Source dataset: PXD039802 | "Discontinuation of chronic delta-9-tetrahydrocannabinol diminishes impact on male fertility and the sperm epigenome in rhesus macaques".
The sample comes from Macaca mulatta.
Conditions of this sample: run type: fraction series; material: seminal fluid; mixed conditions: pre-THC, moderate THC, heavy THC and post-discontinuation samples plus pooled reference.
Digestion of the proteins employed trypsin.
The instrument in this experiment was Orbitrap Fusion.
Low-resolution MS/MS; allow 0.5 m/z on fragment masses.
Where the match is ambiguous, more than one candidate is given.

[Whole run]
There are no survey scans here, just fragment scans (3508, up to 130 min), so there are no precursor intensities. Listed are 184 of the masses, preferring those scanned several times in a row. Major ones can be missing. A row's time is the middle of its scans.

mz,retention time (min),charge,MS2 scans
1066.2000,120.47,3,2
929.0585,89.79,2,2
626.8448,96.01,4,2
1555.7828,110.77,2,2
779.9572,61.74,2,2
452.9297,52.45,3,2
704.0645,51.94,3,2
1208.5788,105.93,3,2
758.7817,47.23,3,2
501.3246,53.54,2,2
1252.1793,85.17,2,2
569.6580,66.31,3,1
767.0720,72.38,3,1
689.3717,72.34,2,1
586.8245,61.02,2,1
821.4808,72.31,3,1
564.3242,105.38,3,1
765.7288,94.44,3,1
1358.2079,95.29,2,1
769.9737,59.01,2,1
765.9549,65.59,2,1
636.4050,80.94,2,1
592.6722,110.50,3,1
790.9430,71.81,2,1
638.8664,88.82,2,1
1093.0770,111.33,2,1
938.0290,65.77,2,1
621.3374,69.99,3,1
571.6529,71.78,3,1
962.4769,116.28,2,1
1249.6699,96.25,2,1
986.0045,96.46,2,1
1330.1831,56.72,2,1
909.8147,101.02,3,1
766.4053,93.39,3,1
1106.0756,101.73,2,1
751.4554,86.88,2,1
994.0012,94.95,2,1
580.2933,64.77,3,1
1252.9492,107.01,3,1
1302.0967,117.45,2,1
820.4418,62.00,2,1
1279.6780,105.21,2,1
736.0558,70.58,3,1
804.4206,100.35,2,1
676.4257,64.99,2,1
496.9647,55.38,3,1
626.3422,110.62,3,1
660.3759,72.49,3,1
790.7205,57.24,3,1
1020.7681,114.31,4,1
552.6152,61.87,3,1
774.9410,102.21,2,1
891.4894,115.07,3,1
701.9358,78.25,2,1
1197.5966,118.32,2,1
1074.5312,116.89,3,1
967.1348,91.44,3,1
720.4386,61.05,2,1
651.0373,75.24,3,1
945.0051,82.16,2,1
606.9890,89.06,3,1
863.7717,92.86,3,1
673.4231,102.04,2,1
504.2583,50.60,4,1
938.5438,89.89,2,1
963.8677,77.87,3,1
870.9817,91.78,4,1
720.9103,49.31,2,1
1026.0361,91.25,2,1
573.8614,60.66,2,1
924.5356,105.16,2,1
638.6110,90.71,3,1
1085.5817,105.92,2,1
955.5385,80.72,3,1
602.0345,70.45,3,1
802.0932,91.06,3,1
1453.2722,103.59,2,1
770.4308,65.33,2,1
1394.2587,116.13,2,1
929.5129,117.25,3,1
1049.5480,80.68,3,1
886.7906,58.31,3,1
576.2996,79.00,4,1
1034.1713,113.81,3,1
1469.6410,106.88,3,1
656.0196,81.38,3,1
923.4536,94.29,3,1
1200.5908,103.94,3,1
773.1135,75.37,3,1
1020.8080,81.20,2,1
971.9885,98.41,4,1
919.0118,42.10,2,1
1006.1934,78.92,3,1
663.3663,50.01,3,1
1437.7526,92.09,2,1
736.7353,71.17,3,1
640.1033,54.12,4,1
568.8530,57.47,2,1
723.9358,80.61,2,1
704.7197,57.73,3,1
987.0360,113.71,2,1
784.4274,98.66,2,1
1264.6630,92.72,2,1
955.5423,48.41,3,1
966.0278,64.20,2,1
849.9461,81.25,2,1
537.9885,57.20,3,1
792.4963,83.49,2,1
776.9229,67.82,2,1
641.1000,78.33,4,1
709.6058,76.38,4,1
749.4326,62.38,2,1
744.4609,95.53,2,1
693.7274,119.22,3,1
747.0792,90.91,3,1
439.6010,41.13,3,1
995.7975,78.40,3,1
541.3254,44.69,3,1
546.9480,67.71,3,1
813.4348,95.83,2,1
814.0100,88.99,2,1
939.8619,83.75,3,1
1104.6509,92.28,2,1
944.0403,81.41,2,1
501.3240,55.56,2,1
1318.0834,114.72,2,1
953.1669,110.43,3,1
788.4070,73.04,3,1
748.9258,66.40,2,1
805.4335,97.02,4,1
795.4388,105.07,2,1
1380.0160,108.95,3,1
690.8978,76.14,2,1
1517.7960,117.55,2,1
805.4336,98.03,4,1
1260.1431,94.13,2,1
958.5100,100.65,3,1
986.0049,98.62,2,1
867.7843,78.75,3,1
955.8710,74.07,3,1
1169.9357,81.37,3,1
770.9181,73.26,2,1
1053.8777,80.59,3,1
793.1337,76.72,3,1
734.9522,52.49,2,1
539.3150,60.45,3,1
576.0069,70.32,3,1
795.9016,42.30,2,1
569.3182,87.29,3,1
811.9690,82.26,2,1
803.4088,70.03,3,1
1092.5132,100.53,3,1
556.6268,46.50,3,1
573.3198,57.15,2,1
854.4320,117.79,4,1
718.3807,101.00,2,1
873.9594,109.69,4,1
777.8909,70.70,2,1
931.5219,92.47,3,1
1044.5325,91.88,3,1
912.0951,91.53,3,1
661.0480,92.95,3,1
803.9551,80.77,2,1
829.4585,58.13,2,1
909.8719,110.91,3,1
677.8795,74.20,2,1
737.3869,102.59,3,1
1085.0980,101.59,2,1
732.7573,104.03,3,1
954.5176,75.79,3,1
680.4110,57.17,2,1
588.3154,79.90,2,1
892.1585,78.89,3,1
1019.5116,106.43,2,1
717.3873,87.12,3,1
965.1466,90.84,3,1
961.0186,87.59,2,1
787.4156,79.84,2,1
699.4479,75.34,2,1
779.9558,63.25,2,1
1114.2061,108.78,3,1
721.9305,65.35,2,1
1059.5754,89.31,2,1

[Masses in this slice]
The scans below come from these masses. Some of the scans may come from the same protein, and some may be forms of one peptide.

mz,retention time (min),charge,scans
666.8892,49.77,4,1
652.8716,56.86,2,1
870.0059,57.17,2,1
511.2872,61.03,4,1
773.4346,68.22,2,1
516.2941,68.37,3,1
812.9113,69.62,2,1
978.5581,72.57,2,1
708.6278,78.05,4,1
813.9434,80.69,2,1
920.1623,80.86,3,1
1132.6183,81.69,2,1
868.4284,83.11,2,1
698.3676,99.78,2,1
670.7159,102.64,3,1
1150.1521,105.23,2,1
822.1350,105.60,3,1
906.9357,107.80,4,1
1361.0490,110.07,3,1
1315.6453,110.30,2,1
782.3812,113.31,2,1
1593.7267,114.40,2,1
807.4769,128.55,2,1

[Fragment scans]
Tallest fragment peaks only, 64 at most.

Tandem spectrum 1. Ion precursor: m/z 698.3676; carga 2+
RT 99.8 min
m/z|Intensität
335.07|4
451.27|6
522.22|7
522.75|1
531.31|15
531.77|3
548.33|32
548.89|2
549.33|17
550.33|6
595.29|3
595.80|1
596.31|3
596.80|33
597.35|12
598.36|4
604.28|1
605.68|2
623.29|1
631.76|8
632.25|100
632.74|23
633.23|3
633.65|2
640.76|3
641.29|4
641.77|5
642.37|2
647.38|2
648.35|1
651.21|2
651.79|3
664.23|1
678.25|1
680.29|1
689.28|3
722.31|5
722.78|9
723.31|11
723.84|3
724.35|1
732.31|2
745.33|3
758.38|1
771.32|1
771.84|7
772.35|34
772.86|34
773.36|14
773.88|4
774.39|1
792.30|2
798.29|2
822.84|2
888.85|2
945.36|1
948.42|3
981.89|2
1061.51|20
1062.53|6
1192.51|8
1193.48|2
Explained peaks:
335.07  y3
531.31  y5-H2O
689.28  precursor-H2O++
732.31  b3
948.42  b5
1061.51  b6
1062.53  b6 isotope
1192.51  b7
1193.48  b7 isotope
Candidates:
1. [+304.2071]-WIQDTIMAN (confidence 0.90)

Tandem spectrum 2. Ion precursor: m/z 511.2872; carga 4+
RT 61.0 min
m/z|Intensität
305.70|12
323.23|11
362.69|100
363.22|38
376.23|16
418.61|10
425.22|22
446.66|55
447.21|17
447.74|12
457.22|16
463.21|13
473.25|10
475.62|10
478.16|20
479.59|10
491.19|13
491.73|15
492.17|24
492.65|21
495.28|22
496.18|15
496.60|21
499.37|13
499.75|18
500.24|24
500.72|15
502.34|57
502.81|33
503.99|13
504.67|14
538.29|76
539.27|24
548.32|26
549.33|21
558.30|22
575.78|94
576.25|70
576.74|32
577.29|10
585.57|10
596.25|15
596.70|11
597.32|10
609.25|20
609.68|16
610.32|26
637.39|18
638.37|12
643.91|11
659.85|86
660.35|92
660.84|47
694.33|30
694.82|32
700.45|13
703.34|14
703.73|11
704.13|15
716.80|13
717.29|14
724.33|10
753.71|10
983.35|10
Explained peaks: -
Candidates: no reliable match

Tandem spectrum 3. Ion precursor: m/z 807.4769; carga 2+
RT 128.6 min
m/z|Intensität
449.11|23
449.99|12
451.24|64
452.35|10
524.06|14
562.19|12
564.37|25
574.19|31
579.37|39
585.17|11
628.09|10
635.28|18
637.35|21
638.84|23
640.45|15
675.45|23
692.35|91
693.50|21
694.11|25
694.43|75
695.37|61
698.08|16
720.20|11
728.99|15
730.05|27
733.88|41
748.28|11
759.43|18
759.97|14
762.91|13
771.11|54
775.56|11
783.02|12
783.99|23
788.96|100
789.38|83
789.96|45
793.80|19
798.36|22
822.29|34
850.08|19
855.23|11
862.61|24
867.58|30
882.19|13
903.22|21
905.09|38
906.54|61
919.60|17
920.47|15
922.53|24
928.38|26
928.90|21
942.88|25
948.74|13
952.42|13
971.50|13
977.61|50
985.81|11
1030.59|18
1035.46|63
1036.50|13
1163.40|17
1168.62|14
Explained peaks:
451.24  y1
452.35  y1 isotope
579.37  y3
637.35  b3
694.43  y4
798.36  precursor-H2O++
906.54  y6
977.61  y7
1030.59  y8-H2O
1035.46  b7
1036.50  b7 isotope
Candidates:
1. [+304.2071]-NFAAVLDGAK[+304.2071] (confidence 0.25)
2. [+304.2071]-SGPNVYIQK[+304.2071] (confidence 0.15)

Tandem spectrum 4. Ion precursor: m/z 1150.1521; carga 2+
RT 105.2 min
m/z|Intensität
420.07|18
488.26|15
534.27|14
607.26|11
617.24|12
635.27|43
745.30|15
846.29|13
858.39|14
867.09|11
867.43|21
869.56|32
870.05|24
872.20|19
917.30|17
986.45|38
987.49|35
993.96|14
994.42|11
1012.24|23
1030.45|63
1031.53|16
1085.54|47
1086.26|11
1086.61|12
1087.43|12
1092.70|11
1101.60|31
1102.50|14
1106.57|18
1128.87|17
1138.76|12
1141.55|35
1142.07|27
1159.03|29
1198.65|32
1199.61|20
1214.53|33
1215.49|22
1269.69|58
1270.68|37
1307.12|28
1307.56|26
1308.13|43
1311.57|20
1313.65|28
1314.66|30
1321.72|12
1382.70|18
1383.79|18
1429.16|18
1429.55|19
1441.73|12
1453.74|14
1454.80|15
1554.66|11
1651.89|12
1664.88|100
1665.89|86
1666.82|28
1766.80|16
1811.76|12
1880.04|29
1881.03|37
Explained peaks:
420.07  b1
488.26  y4
534.27  b2
607.26  a3
617.24  y5 or b3-H2O
635.27  b3
745.30  y6
846.29  b5
858.39  y7
917.30  b6
986.45  y8
1030.45  b7
1031.53  b7 isotope
1085.54  y9
1101.60  b8
1102.50  b8 isotope
1141.55  precursor-H2O++
1198.65  y10
1199.61  y10 isotope
1214.53  b9
1215.49  b9 isotope
1269.69  y11
1270.68  y11 isotope
1313.65  b10
1382.70  y12
1383.79  y12 isotope
1441.73  b11
1453.74  y13
1454.80  y13 isotope
1554.66  b12
1664.88  y15
1665.89  y15 isotope
1811.76  b14
1880.04  y17
1881.03  y17 isotope
Candidates:
1. [+304.2071]-DNTPNAIAIVQLQELSLR (confidence 0.99)

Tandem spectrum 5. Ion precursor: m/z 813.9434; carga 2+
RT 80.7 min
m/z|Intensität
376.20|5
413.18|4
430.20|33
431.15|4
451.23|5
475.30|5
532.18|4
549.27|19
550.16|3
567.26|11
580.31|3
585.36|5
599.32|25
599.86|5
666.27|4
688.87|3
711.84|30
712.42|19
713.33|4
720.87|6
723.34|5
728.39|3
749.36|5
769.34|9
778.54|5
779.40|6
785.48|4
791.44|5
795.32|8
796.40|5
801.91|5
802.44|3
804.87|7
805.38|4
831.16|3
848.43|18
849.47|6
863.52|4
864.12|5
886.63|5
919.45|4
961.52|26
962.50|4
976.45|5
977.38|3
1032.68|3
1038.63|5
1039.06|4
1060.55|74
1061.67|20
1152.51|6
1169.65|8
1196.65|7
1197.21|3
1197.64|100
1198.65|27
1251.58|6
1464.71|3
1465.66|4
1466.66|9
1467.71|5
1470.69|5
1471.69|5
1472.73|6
Explained peaks:
376.20  b1
413.18  y3-NH3
430.20  y3
431.15  y3 isotope
475.30  b2
549.27  y4-H2O
567.26  y4
599.32  b9++
666.27  y5
711.84  b11++
749.36  b5
779.40  y6
804.87  precursor-H2O++
848.43  b6
849.47  b6 isotope
961.52  b7
962.50  b7 isotope
1060.55  b8
1061.67  b8 isotope
1152.51  y10
1169.65  a9
1197.64  b9
1198.65  b9 isotope
1251.58  y11
Candidates:
1. [+304.2071]-AVC[+57.0215]GGVLVHPQW (confidence 0.99)

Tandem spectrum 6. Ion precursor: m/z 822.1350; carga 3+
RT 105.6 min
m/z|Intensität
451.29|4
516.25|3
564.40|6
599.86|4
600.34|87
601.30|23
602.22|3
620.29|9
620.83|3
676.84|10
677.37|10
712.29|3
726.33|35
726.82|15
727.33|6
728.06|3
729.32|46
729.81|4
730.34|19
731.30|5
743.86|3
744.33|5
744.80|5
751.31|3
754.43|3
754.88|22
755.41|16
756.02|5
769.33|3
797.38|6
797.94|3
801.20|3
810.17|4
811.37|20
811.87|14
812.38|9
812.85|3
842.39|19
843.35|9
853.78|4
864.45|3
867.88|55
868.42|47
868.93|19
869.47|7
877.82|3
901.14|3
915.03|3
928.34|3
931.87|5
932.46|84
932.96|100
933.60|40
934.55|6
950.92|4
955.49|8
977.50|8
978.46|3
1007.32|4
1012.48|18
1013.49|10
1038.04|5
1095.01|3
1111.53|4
Explained peaks:
600.34  y5
601.30  y5 isotope
620.29  b10++
676.84  b11++
726.33  b12++
729.32  y6
754.88  b13++
811.37  b14++
842.39  y7
843.35  y7 isotope
867.88  b15++
932.96  b16++
955.49  y8
1012.48  y9
1013.49  y9 isotope
1111.53  y10
Candidates:
1. [+304.2071]-HAAGVLAEADLVGLLEPINTR isolated at M+1 (confidence 0.99)

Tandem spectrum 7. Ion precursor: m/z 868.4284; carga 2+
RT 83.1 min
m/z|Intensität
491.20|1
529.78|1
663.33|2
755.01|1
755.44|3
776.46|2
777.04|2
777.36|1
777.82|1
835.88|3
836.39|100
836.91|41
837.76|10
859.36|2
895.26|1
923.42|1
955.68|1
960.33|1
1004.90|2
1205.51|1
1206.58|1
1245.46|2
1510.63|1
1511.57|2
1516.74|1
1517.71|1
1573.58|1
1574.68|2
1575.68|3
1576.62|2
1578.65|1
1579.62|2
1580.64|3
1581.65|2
Explained peaks:
663.33  b4
776.46  b5
859.36  precursor-H2O++
923.42  b6
Candidates:
1. [+304.2071]-GETALFM[+15.9949]C[+57.0215]SPFR (confidence 0.90)

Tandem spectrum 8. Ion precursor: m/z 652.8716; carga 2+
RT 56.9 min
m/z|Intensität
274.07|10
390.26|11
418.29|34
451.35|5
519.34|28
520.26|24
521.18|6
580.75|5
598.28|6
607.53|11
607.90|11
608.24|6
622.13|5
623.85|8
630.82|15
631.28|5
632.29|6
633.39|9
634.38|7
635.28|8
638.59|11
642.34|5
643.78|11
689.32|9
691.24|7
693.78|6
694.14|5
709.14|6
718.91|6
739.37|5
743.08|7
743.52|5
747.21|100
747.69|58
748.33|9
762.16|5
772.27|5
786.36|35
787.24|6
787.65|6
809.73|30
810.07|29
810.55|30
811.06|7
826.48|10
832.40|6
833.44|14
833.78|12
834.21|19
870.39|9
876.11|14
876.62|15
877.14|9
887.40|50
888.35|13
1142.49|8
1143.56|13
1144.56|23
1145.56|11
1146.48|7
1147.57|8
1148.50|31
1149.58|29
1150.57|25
Explained peaks:
390.26  a1
418.29  b1
519.34  b2
598.28  b3-H2O
643.78  precursor-H2O++
689.32  y6
786.36  y7
787.24  y7 isotope
826.48  b5
870.39  y8-NH3
887.40  y8
888.35  y8 isotope
Candidates:
1. [+304.2071]-ITPPISC[+57.0215]GR (confidence 0.98)

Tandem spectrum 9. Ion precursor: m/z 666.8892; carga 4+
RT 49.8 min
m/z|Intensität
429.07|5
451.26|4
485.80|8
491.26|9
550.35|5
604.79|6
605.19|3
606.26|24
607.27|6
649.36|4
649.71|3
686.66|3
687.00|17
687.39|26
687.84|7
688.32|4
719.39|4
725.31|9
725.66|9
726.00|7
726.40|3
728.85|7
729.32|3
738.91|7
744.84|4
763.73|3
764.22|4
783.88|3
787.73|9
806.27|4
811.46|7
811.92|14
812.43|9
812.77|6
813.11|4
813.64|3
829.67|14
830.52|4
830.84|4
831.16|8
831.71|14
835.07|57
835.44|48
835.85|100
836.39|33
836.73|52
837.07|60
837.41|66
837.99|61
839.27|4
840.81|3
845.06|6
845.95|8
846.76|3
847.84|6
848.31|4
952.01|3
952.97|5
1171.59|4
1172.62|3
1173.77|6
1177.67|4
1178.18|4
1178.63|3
Explained peaks:
451.26  y1
491.26  b2
606.26  b3
607.27  b3 isotope
687.39  y11+++
719.39  b4
725.66  y12+++
Candidates:
1. [+304.2071]-ADDLGK[+304.2071]GGNEESK[+304.2071]K[+304.2071] (confidence 0.90)

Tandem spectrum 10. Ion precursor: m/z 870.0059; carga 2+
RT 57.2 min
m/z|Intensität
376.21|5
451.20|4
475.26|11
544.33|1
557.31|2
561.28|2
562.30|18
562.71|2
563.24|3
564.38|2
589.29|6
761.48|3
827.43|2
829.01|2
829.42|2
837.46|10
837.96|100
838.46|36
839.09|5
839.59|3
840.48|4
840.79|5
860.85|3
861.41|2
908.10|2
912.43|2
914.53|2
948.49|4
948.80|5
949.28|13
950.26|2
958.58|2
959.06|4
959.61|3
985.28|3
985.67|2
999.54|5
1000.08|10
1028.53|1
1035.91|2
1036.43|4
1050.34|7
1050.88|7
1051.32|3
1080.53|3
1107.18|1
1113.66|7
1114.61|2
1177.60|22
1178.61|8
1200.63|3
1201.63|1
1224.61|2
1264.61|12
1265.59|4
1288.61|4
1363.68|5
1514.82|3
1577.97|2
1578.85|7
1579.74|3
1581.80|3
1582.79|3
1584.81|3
Explained peaks:
376.21  b1
451.20  y1
475.26  b2
544.33  b3-H2O
562.30  b3
564.38  y2
589.29  y8++
827.43  b6
912.43  y5
914.53  b7
1028.53  b8
1080.53  y7
1177.60  y8
1178.61  y8 isotope
1264.61  y9
1265.59  y9 isotope
1288.61  b10
1363.68  y10
Candidates:
1. [+304.2071]-AVSPPASNM[+15.9949]LK[+304.2071] (confidence 0.99)

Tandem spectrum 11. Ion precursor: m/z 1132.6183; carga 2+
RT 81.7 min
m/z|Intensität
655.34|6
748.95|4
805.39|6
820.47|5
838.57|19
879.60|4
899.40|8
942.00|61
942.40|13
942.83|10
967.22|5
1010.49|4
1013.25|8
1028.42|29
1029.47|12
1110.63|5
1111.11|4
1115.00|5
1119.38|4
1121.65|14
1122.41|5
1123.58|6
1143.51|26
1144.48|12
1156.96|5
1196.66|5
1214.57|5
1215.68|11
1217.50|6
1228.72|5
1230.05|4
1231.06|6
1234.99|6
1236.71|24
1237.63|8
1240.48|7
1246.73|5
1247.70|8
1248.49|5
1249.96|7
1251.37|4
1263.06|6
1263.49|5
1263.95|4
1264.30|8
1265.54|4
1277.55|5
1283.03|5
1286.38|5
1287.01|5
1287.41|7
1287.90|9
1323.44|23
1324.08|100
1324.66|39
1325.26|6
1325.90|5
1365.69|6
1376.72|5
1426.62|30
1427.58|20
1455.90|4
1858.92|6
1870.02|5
Explained peaks:
655.34  y5
820.47  b2-H2O
838.57  b2
899.40  y7
1010.49  y8-H2O
1028.42  y8
1029.47  y8 isotope
1121.65  b5
1123.58  precursor-H2O++
1143.51  y9
1144.48  y9 isotope
1236.71  b6
1237.63  b6 isotope
1240.48  y10-H2O
1365.69  b7
1426.62  y12
1427.58  y12 isotope
1858.92  y13
1870.02  b11
Candidates:
1. [+304.2071]-TK[+304.2071]PADDEMLFIYGR (confidence 0.99)

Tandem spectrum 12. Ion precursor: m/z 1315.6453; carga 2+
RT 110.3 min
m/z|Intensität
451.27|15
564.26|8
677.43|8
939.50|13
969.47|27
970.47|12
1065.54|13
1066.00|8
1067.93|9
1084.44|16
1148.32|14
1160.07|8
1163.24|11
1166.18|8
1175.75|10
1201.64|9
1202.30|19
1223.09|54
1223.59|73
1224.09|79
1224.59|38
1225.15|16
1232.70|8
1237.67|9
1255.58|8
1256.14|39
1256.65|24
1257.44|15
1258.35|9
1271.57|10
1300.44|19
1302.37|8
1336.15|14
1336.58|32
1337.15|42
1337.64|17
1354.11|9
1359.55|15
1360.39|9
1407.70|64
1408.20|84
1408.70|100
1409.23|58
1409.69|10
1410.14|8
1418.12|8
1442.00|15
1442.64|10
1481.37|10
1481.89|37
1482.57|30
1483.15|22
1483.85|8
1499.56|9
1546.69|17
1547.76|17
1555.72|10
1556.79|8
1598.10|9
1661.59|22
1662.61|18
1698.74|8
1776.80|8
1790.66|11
Explained peaks:
451.27  y1
564.26  y2
677.43  y3
969.47  y5 or b5
1084.44  b6
1271.57  y8
1359.55  b8
1360.39  b8 isotope
1546.69  y10
1547.76  y10 isotope
1661.59  b11 or y11
1776.80  y12
1790.66  b12
Candidates:
1. [+304.2071]-QNC[+57.0215]FDDFQC[+57.0215]AAEYLIK[+304.2071] (confidence 0.90)

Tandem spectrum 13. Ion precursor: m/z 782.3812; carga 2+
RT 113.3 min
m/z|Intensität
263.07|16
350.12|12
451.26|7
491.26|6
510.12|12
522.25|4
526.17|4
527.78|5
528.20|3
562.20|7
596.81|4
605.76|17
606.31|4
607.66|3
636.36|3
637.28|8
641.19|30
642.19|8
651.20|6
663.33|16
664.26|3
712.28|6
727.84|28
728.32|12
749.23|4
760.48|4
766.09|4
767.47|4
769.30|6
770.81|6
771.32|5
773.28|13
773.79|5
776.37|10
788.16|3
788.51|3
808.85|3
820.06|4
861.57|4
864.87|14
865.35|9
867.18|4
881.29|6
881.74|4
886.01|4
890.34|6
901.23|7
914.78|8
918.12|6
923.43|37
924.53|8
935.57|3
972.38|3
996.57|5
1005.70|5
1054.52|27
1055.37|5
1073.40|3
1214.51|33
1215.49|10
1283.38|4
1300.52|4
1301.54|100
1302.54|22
Against scan 7, this peptide measures about 172.09 Da lighter. The peaks in common include that scan's b4, b5 and b6.
Explained peaks:
263.07  y2
350.12  y3
491.26  b2
510.12  y4
641.19  y5
642.19  y5 isotope
663.33  b4
664.26  b4 isotope
773.28  precursor-H2O++
776.37  b5
788.16  y6
901.23  y7
923.43  b6
924.53  b6 isotope
972.38  y8
1054.52  b7
1073.40  y9
1214.51  b8
1215.49  b8 isotope
1301.54  b9
1302.54  b9 isotope
Candidates:
1. [+304.2071]-GETALFMC[+57.0215]SPF (confidence 0.99)

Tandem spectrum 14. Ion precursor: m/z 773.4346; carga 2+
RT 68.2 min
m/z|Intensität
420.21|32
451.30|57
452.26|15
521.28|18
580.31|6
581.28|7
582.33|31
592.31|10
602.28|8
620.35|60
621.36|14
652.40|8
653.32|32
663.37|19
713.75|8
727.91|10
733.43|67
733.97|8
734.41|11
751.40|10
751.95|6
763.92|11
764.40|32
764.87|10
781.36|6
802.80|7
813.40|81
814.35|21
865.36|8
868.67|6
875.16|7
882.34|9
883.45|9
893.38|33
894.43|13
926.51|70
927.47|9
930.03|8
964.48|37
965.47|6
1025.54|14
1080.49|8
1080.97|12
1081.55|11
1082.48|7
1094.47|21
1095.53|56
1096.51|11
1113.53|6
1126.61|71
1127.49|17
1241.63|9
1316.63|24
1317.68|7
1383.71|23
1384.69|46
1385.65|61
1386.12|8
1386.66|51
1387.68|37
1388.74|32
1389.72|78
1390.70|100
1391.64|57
Explained peaks:
420.21  b1
451.30  y1
452.26  y1 isotope
521.28  b2
582.33  y2
592.31  a3
602.28  b3-H2O
620.35  b3
621.36  b3 isotope
653.32  y3
733.43  b4
764.40  precursor-H2O++
813.40  y4
814.35  y4 isotope
893.38  b5
894.43  b5 isotope
926.51  y5
927.47  y5 isotope
964.48  b6
965.47  b6 isotope
1025.54  y6
1095.53  b7
1096.51  b7 isotope
1126.61  y7
1127.49  y7 isotope
Candidates:
1. [+304.2071]-DTVIC[+57.0215]AMK[+304.2071] (confidence 0.99)

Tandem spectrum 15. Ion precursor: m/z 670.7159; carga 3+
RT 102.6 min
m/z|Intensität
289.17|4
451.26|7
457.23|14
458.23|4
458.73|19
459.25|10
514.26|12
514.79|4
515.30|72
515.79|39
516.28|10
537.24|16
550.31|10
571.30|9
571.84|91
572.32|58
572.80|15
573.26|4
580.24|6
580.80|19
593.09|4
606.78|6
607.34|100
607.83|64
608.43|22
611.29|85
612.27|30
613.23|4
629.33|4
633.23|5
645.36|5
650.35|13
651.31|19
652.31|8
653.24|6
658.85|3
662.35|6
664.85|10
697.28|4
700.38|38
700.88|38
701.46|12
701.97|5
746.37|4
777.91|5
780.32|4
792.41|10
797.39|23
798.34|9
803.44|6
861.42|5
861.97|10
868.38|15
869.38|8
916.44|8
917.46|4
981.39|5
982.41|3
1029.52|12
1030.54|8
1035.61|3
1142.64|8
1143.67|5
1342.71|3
Explained peaks:
289.17  y3
457.23  y5
458.23  y5 isotope
458.73  b7++
514.26  y6
515.30  b8++
571.84  b9++
607.34  b10++
611.29  y7
612.27  y7 isotope
650.35  y8-H2O
651.31  y8-NH3
652.31  y8-NH3 isotope
664.85  precursor-H2O+++
700.88  b12++
797.39  y9
798.34  y9 isotope
803.44  b6
861.97  b16++
868.38  y10
869.38  y10 isotope
916.44  b7
917.46  b7 isotope
981.39  y11
982.41  y11 isotope
1029.52  b8
1030.54  b8 isotope
1142.64  b9
1143.67  b9 isotope
1342.71  b11
Candidates:
1. [+304.2071]-AGGALELLLAEGPGPAGGR (confidence 0.99)

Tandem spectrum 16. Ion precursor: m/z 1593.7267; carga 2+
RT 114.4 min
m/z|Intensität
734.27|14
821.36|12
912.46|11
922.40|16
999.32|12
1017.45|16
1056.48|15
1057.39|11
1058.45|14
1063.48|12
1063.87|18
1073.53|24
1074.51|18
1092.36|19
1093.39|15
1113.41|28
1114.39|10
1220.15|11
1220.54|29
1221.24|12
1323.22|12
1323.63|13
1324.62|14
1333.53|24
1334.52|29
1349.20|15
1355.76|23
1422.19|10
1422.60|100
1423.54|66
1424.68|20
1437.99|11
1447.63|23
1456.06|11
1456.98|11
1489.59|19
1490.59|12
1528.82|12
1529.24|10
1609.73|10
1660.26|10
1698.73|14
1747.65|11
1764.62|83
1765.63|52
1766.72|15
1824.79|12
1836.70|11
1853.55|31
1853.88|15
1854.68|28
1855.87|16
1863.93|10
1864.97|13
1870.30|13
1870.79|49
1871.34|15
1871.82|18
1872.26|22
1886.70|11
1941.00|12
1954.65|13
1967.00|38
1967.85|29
Explained peaks:
734.27  y6
821.36  y7
912.46  b6
922.40  y8
999.32  b7
1017.45  y9-H2O
1056.48  b8
1057.39  b8 isotope
1092.36  y10
1093.39  y10 isotope
1113.41  b9
1114.39  b9 isotope
1220.54  y11
1323.63  b11
1333.53  y12
1422.60  b12
1423.54  b12 isotope
1489.59  y14
1490.59  y14 isotope
1747.65  y16-NH3
1764.62  y16
1765.63  y16 isotope
1853.55  b16
1863.93  y17
1864.97  y17 isotope
1967.00  b17
1967.85  b17 isotope
Candidates:
1. [+304.2071]-STC[+57.0215]SGDSGGPLVC[+57.0215]DGVLQGITSWGSQPC[+57.0215] (confidence 0.90)

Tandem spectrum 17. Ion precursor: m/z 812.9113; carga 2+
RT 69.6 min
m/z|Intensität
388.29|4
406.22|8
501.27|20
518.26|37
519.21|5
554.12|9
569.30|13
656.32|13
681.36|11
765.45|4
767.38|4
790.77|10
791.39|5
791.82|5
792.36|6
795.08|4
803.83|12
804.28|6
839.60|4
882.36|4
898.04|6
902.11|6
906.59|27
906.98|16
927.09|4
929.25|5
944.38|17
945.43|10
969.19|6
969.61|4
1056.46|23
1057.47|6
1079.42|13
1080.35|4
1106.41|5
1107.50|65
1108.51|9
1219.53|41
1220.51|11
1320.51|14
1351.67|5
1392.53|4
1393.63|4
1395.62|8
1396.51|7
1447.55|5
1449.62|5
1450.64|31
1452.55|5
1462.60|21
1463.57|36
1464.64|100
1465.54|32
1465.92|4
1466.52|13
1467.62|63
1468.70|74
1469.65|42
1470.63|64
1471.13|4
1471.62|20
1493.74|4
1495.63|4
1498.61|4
Explained peaks:
406.22  b1
501.27  y4-NH3
518.26  y4
519.21  y4 isotope
569.30  b2
656.32  b3
681.36  y5
791.39  y6-H2O
792.36  y6-NH3
803.83  precursor-H2O++
944.38  b5
945.43  b5 isotope
1056.46  y8
1057.47  y8 isotope
1107.50  b6
1108.51  b6 isotope
1219.53  y9
1220.51  y9 isotope
1351.67  b8
1450.64  b9
Candidates:
1. [+304.2071]-TYSC[+57.0215]QYPFVR (confidence 0.99)

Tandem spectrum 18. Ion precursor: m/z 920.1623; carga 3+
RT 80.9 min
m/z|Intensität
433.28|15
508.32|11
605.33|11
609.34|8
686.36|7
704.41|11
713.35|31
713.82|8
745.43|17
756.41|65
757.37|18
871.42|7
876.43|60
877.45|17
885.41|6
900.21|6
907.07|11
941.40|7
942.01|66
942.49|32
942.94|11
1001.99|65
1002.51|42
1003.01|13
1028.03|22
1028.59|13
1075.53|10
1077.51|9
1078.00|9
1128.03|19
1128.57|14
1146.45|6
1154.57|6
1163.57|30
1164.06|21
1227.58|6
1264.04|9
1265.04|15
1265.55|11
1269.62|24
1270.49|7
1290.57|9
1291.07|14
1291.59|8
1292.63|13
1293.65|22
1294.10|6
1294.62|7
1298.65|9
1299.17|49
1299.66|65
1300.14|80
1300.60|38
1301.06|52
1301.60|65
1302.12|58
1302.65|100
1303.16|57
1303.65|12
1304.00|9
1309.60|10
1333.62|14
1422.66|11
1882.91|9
Explained peaks:
433.28  b1
508.32  y2
605.33  b3
609.34  y3
686.36  b4-H2O
704.41  b4
713.35  y10++
745.43  b11++
756.41  y4
757.37  y4 isotope
871.42  y5
876.43  b6
877.45  b6 isotope
885.41  y13++
942.01  y14++
1001.99  b16++
1028.03  y16++
1075.53  b17++ or a8
1078.00  y17++
1128.03  y18++
1163.57  y19++
1269.62  y9
1270.49  y9 isotope
1333.62  b10
1882.91  y14
Candidates:
1. [+304.2071]-QATVGDINTERPGMLDFTGK[+304.2071] (confidence 0.99)

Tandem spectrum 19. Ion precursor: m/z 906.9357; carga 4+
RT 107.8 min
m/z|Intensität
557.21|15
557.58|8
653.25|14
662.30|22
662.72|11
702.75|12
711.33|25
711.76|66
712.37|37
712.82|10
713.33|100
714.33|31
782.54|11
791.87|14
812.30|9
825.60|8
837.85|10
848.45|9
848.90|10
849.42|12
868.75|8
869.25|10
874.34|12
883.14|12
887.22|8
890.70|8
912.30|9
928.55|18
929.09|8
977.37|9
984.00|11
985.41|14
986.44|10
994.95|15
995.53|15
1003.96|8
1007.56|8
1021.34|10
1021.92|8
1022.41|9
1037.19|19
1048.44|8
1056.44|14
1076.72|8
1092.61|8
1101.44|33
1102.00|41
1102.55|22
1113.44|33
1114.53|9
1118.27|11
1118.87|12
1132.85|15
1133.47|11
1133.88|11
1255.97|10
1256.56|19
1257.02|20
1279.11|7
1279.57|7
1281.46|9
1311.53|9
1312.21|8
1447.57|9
Explained peaks:
653.25  b3
711.76  b12++
713.33  y6
714.33  y6 isotope
912.30  b6
928.55  y8
984.00  b17++
985.41  y9
986.44  y9 isotope
1048.44  b18++
1056.44  b8
1076.72  b19++
1092.61  y20-H2O++
1102.00  y20++
1113.44  b9
1114.53  b9 isotope
1133.47  b20++
1256.56  y23++
Candidates:
1. [+304.2071]-STC[+57.0215]SGDSGGPLVC[+57.0215]DGVLQGITSWGSQPC[+57.0215]ALPR isolated at M+1 (confidence 0.60)
2. [+304.2071]-STC[+57.0215]SGDSGGPLVC[+57.0215]DGVLQ[+0.9840]GITSWGSQPC[+57.0215]ALPR (confidence 0.25)

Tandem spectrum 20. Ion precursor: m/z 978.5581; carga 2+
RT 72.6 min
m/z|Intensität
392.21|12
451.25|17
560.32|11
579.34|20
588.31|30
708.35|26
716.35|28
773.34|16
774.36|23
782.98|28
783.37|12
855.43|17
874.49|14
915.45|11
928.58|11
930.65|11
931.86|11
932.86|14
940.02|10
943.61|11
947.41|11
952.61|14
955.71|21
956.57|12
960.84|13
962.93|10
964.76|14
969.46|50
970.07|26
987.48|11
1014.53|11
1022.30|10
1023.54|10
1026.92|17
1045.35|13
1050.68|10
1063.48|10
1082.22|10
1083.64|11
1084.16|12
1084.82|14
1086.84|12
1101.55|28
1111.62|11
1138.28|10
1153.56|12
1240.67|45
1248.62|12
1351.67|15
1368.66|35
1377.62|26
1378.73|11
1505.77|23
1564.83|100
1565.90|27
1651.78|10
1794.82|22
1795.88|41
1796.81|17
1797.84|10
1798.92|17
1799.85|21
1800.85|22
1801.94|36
Explained peaks:
392.21  b1
451.25  y1
560.32  a3
579.34  y2
588.31  b3
708.35  y3
716.35  b4
773.34  b5
782.98  y11++
855.43  y4
874.49  b6
987.48  b7
1083.64  b8-H2O
1101.55  b8
1240.67  y8
1248.62  b9
1351.67  y9-NH3
1368.66  y9
1377.62  b10
1378.73  b10 isotope
1505.77  b11
1564.83  y11
1565.90  y11 isotope
Candidates:
1. [+304.2071]-SPVQGTINFEQK[+304.2071] (confidence 0.99)

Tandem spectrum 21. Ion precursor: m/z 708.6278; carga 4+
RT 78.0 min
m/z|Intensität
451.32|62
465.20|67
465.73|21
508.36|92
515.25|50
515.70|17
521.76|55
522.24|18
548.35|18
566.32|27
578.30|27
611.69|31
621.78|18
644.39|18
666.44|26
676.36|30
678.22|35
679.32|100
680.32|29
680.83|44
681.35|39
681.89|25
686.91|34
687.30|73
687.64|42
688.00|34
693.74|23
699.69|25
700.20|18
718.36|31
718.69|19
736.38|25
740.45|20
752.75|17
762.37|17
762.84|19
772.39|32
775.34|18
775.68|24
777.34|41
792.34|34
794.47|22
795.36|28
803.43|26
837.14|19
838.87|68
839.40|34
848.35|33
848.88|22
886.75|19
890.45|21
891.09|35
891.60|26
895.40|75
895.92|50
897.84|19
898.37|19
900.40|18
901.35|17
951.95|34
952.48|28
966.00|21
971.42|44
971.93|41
Explained peaks:
451.32  y1
465.20  b1
521.76  b6++
578.30  b7++
621.78  b8++
666.44  y3
679.32  b3
680.32  b3 isotope
680.83  y9++ or y15+++
736.38  b10++
792.34  b4
795.36  y11++
803.43  y4
838.87  y12++
895.40  y13++
951.95  y14++
Candidates:
1. [+304.2071]-C[+57.0215]VDLHIISNDVC[+57.0215]AQVHSQK[+304.2071] (confidence 0.99)

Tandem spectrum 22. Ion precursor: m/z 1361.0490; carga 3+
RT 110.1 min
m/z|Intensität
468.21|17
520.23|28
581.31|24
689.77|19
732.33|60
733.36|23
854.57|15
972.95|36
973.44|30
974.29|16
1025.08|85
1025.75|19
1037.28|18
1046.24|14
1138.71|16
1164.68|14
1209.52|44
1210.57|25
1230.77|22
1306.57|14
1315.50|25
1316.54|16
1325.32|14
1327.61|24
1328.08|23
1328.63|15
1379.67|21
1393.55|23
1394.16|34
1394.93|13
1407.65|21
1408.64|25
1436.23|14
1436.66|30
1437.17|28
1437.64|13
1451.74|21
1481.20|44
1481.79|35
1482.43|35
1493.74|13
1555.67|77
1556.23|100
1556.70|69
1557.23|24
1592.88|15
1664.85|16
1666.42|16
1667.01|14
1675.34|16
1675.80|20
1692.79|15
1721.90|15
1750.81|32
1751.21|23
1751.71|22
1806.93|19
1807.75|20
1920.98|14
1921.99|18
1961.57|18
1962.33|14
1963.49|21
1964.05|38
Explained peaks:
468.21  b1
520.23  y4
581.31  b2
732.33  y6
733.36  y6 isotope
1164.68  y7
1209.52  b8
1210.57  b8 isotope
1315.50  y20++
1379.67  b10
1407.65  y22++
1408.64  b23++
1436.66  y23++
1493.74  y10 or y24++
1592.88  y11
1664.85  a13
1675.34  b25++
1675.80  b13-NH3
1692.79  b13
1721.90  y12
1750.81  y29++
1806.93  y30++
Candidates:
1. [+304.2071]-YLPEVMGDGLANQINNPEVEVDITK[+304.2071]PDMTIR isolated at M+1 (confidence 0.65)
2. [+304.2071]-YLPEVMGDGLANQIN[+0.9840]NPEVEVDITK[+304.2071]PDMTIR (confidence 0.25)
3. [+304.2071]-YLPEVMGDGLAN[+0.9840]QINNPEVEVDITK[+304.2071]PDMTIR (confidence 0.05)

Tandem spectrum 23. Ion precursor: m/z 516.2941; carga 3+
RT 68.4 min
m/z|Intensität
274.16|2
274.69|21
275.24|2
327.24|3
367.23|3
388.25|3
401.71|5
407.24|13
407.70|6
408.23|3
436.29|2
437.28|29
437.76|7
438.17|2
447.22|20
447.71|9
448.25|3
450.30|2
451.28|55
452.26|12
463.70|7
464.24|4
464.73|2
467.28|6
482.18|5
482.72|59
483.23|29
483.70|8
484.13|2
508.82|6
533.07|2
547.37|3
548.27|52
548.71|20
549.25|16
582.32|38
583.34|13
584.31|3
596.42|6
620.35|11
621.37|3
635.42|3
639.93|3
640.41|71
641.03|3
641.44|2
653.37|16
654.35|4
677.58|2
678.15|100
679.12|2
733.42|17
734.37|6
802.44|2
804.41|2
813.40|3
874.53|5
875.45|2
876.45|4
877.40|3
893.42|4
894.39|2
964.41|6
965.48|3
Explained peaks:
367.23  b4++
407.24  y4++
447.22  b5++
451.28  y1
452.26  y1 isotope
463.70  y5++
482.72  b6++
548.27  b7++
582.32  y2
583.34  y2 isotope
620.35  b3
621.37  b3 isotope
653.37  y3
654.35  y3 isotope
733.42  b4
734.37  b4 isotope
813.40  y4
893.42  b5
894.39  b5 isotope
964.41  b6
965.48  b6 isotope
Candidates:
1. [+304.2071]-DTVIC[+57.0215]AMK[+304.2071] isolated at M+1 (confidence 0.99)

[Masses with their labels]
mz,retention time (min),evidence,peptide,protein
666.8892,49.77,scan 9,[+304.2071]-ADDLGK[+304.2071]GGNEESK[+304.2071]K[+304.2071],SOD1
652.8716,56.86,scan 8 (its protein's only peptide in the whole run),[+304.2071]-ITPPISC[+57.0215]GR,ACR (rests on one peptide)
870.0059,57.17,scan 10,[+304.2071]-AVSPPASNM[+15.9949]LK[+304.2071],CRISP3
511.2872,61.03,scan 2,unlabelled,-
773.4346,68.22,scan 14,[+304.2071]-DTVIC[+57.0215]AMK[+304.2071],Sperm acrosome membrane-associated protein 3 (G7NGU9)
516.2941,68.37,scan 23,[+304.2071]-DTVIC[+57.0215]AMK[+304.2071] isolated at M+1,Sperm acrosome membrane-associated protein 3 (G7NGU9)
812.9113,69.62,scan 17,[+304.2071]-TYSC[+57.0215]QYPFVR,CRISP3
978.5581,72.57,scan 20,[+304.2071]-SPVQGTINFEQK[+304.2071],SOD1
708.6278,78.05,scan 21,[+304.2071]-C[+57.0215]VDLHIISNDVC[+57.0215]AQVHSQK[+304.2071],KLK3
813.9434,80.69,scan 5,[+304.2071]-AVC[+57.0215]GGVLVHPQW,KLK3
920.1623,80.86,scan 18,[+304.2071]-QATVGDINTERPGMLDFTGK[+304.2071],DBI
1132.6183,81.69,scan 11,[+304.2071]-TK[+304.2071]PADDEMLFIYGR,DBI
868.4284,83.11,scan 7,[+304.2071]-GETALFM[+15.9949]C[+57.0215]SPFR,DEFB132
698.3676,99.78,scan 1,[+304.2071]-WIQDTIMAN,KLK3
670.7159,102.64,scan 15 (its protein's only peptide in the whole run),[+304.2071]-AGGALELLLAEGPGPAGGR,METRN (rests on one peptide)
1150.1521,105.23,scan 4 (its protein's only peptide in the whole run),[+304.2071]-DNTPNAIAIVQLQELSLR,CSF1 (rests on one peptide)
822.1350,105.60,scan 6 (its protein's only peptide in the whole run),[+304.2071]-HAAGVLAEADLVGLLEPINTR isolated at M+1,HYI (rests on one peptide)
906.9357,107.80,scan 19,[+304.2071]-STC[+57.0215]SGDSGGPLVC[+57.0215]DGVLQGITSWGSQPC[+57.0215]ALPR isolated at M+1 (uncertain),KLK3
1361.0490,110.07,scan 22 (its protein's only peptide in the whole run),[+304.2071]-YLPEVMGDGLANQINNPEVEVDITK[+304.2071]PDMTIR isolated at M+1 (uncertain),GPC1 (rests on one peptide)
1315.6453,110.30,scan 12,[+304.2071]-QNC[+57.0215]FDDFQC[+57.0215]AAEYLIK[+304.2071],PREP
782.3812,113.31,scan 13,[+304.2071]-GETALFMC[+57.0215]SPF,DEFB132
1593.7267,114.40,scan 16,[+304.2071]-STC[+57.0215]SGDSGGPLVC[+57.0215]DGVLQGITSWGSQPC[+57.0215],KLK3
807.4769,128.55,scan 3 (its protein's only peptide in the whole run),[+304.2071]-NFAAVLDGAK[+304.2071] (only a guess),"CLNK, if the peptide is right (rests on one peptide)"

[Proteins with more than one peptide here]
- Scans 1, 5, 16, 19 and 21: 5 peptides of Prostate-specific antigen (KLK3, P33619). These scans cover residues 48-59, 173-191, 207-238 and 252-260 of its 261 residues.
- Scans 7 and 13: 2 peptides of Beta-defensin (DEFB132, A0A5F7ZRE1). These scans cover residues 42-53 of its 95 residues.
- Scans 9 and 20: 2 peptides of Superoxide dismutase [Cu-Zn] (SOD1, Q8HXQ0). These scans cover residues 13-24 and 124-137 of its 154 residues.
- Scans 10 and 17: 2 peptides of Cysteine rich secretory protein 3 (CRISP3, F7FY55). These scans cover residues 102-112 and 272-281 of its 295 residues.
- Scans 11 and 18: 2 peptides of Acyl-CoA-binding protein (DBI, A0A1D5QGH2). These scans cover residues 78-91 and 94-113 of its 147 residues.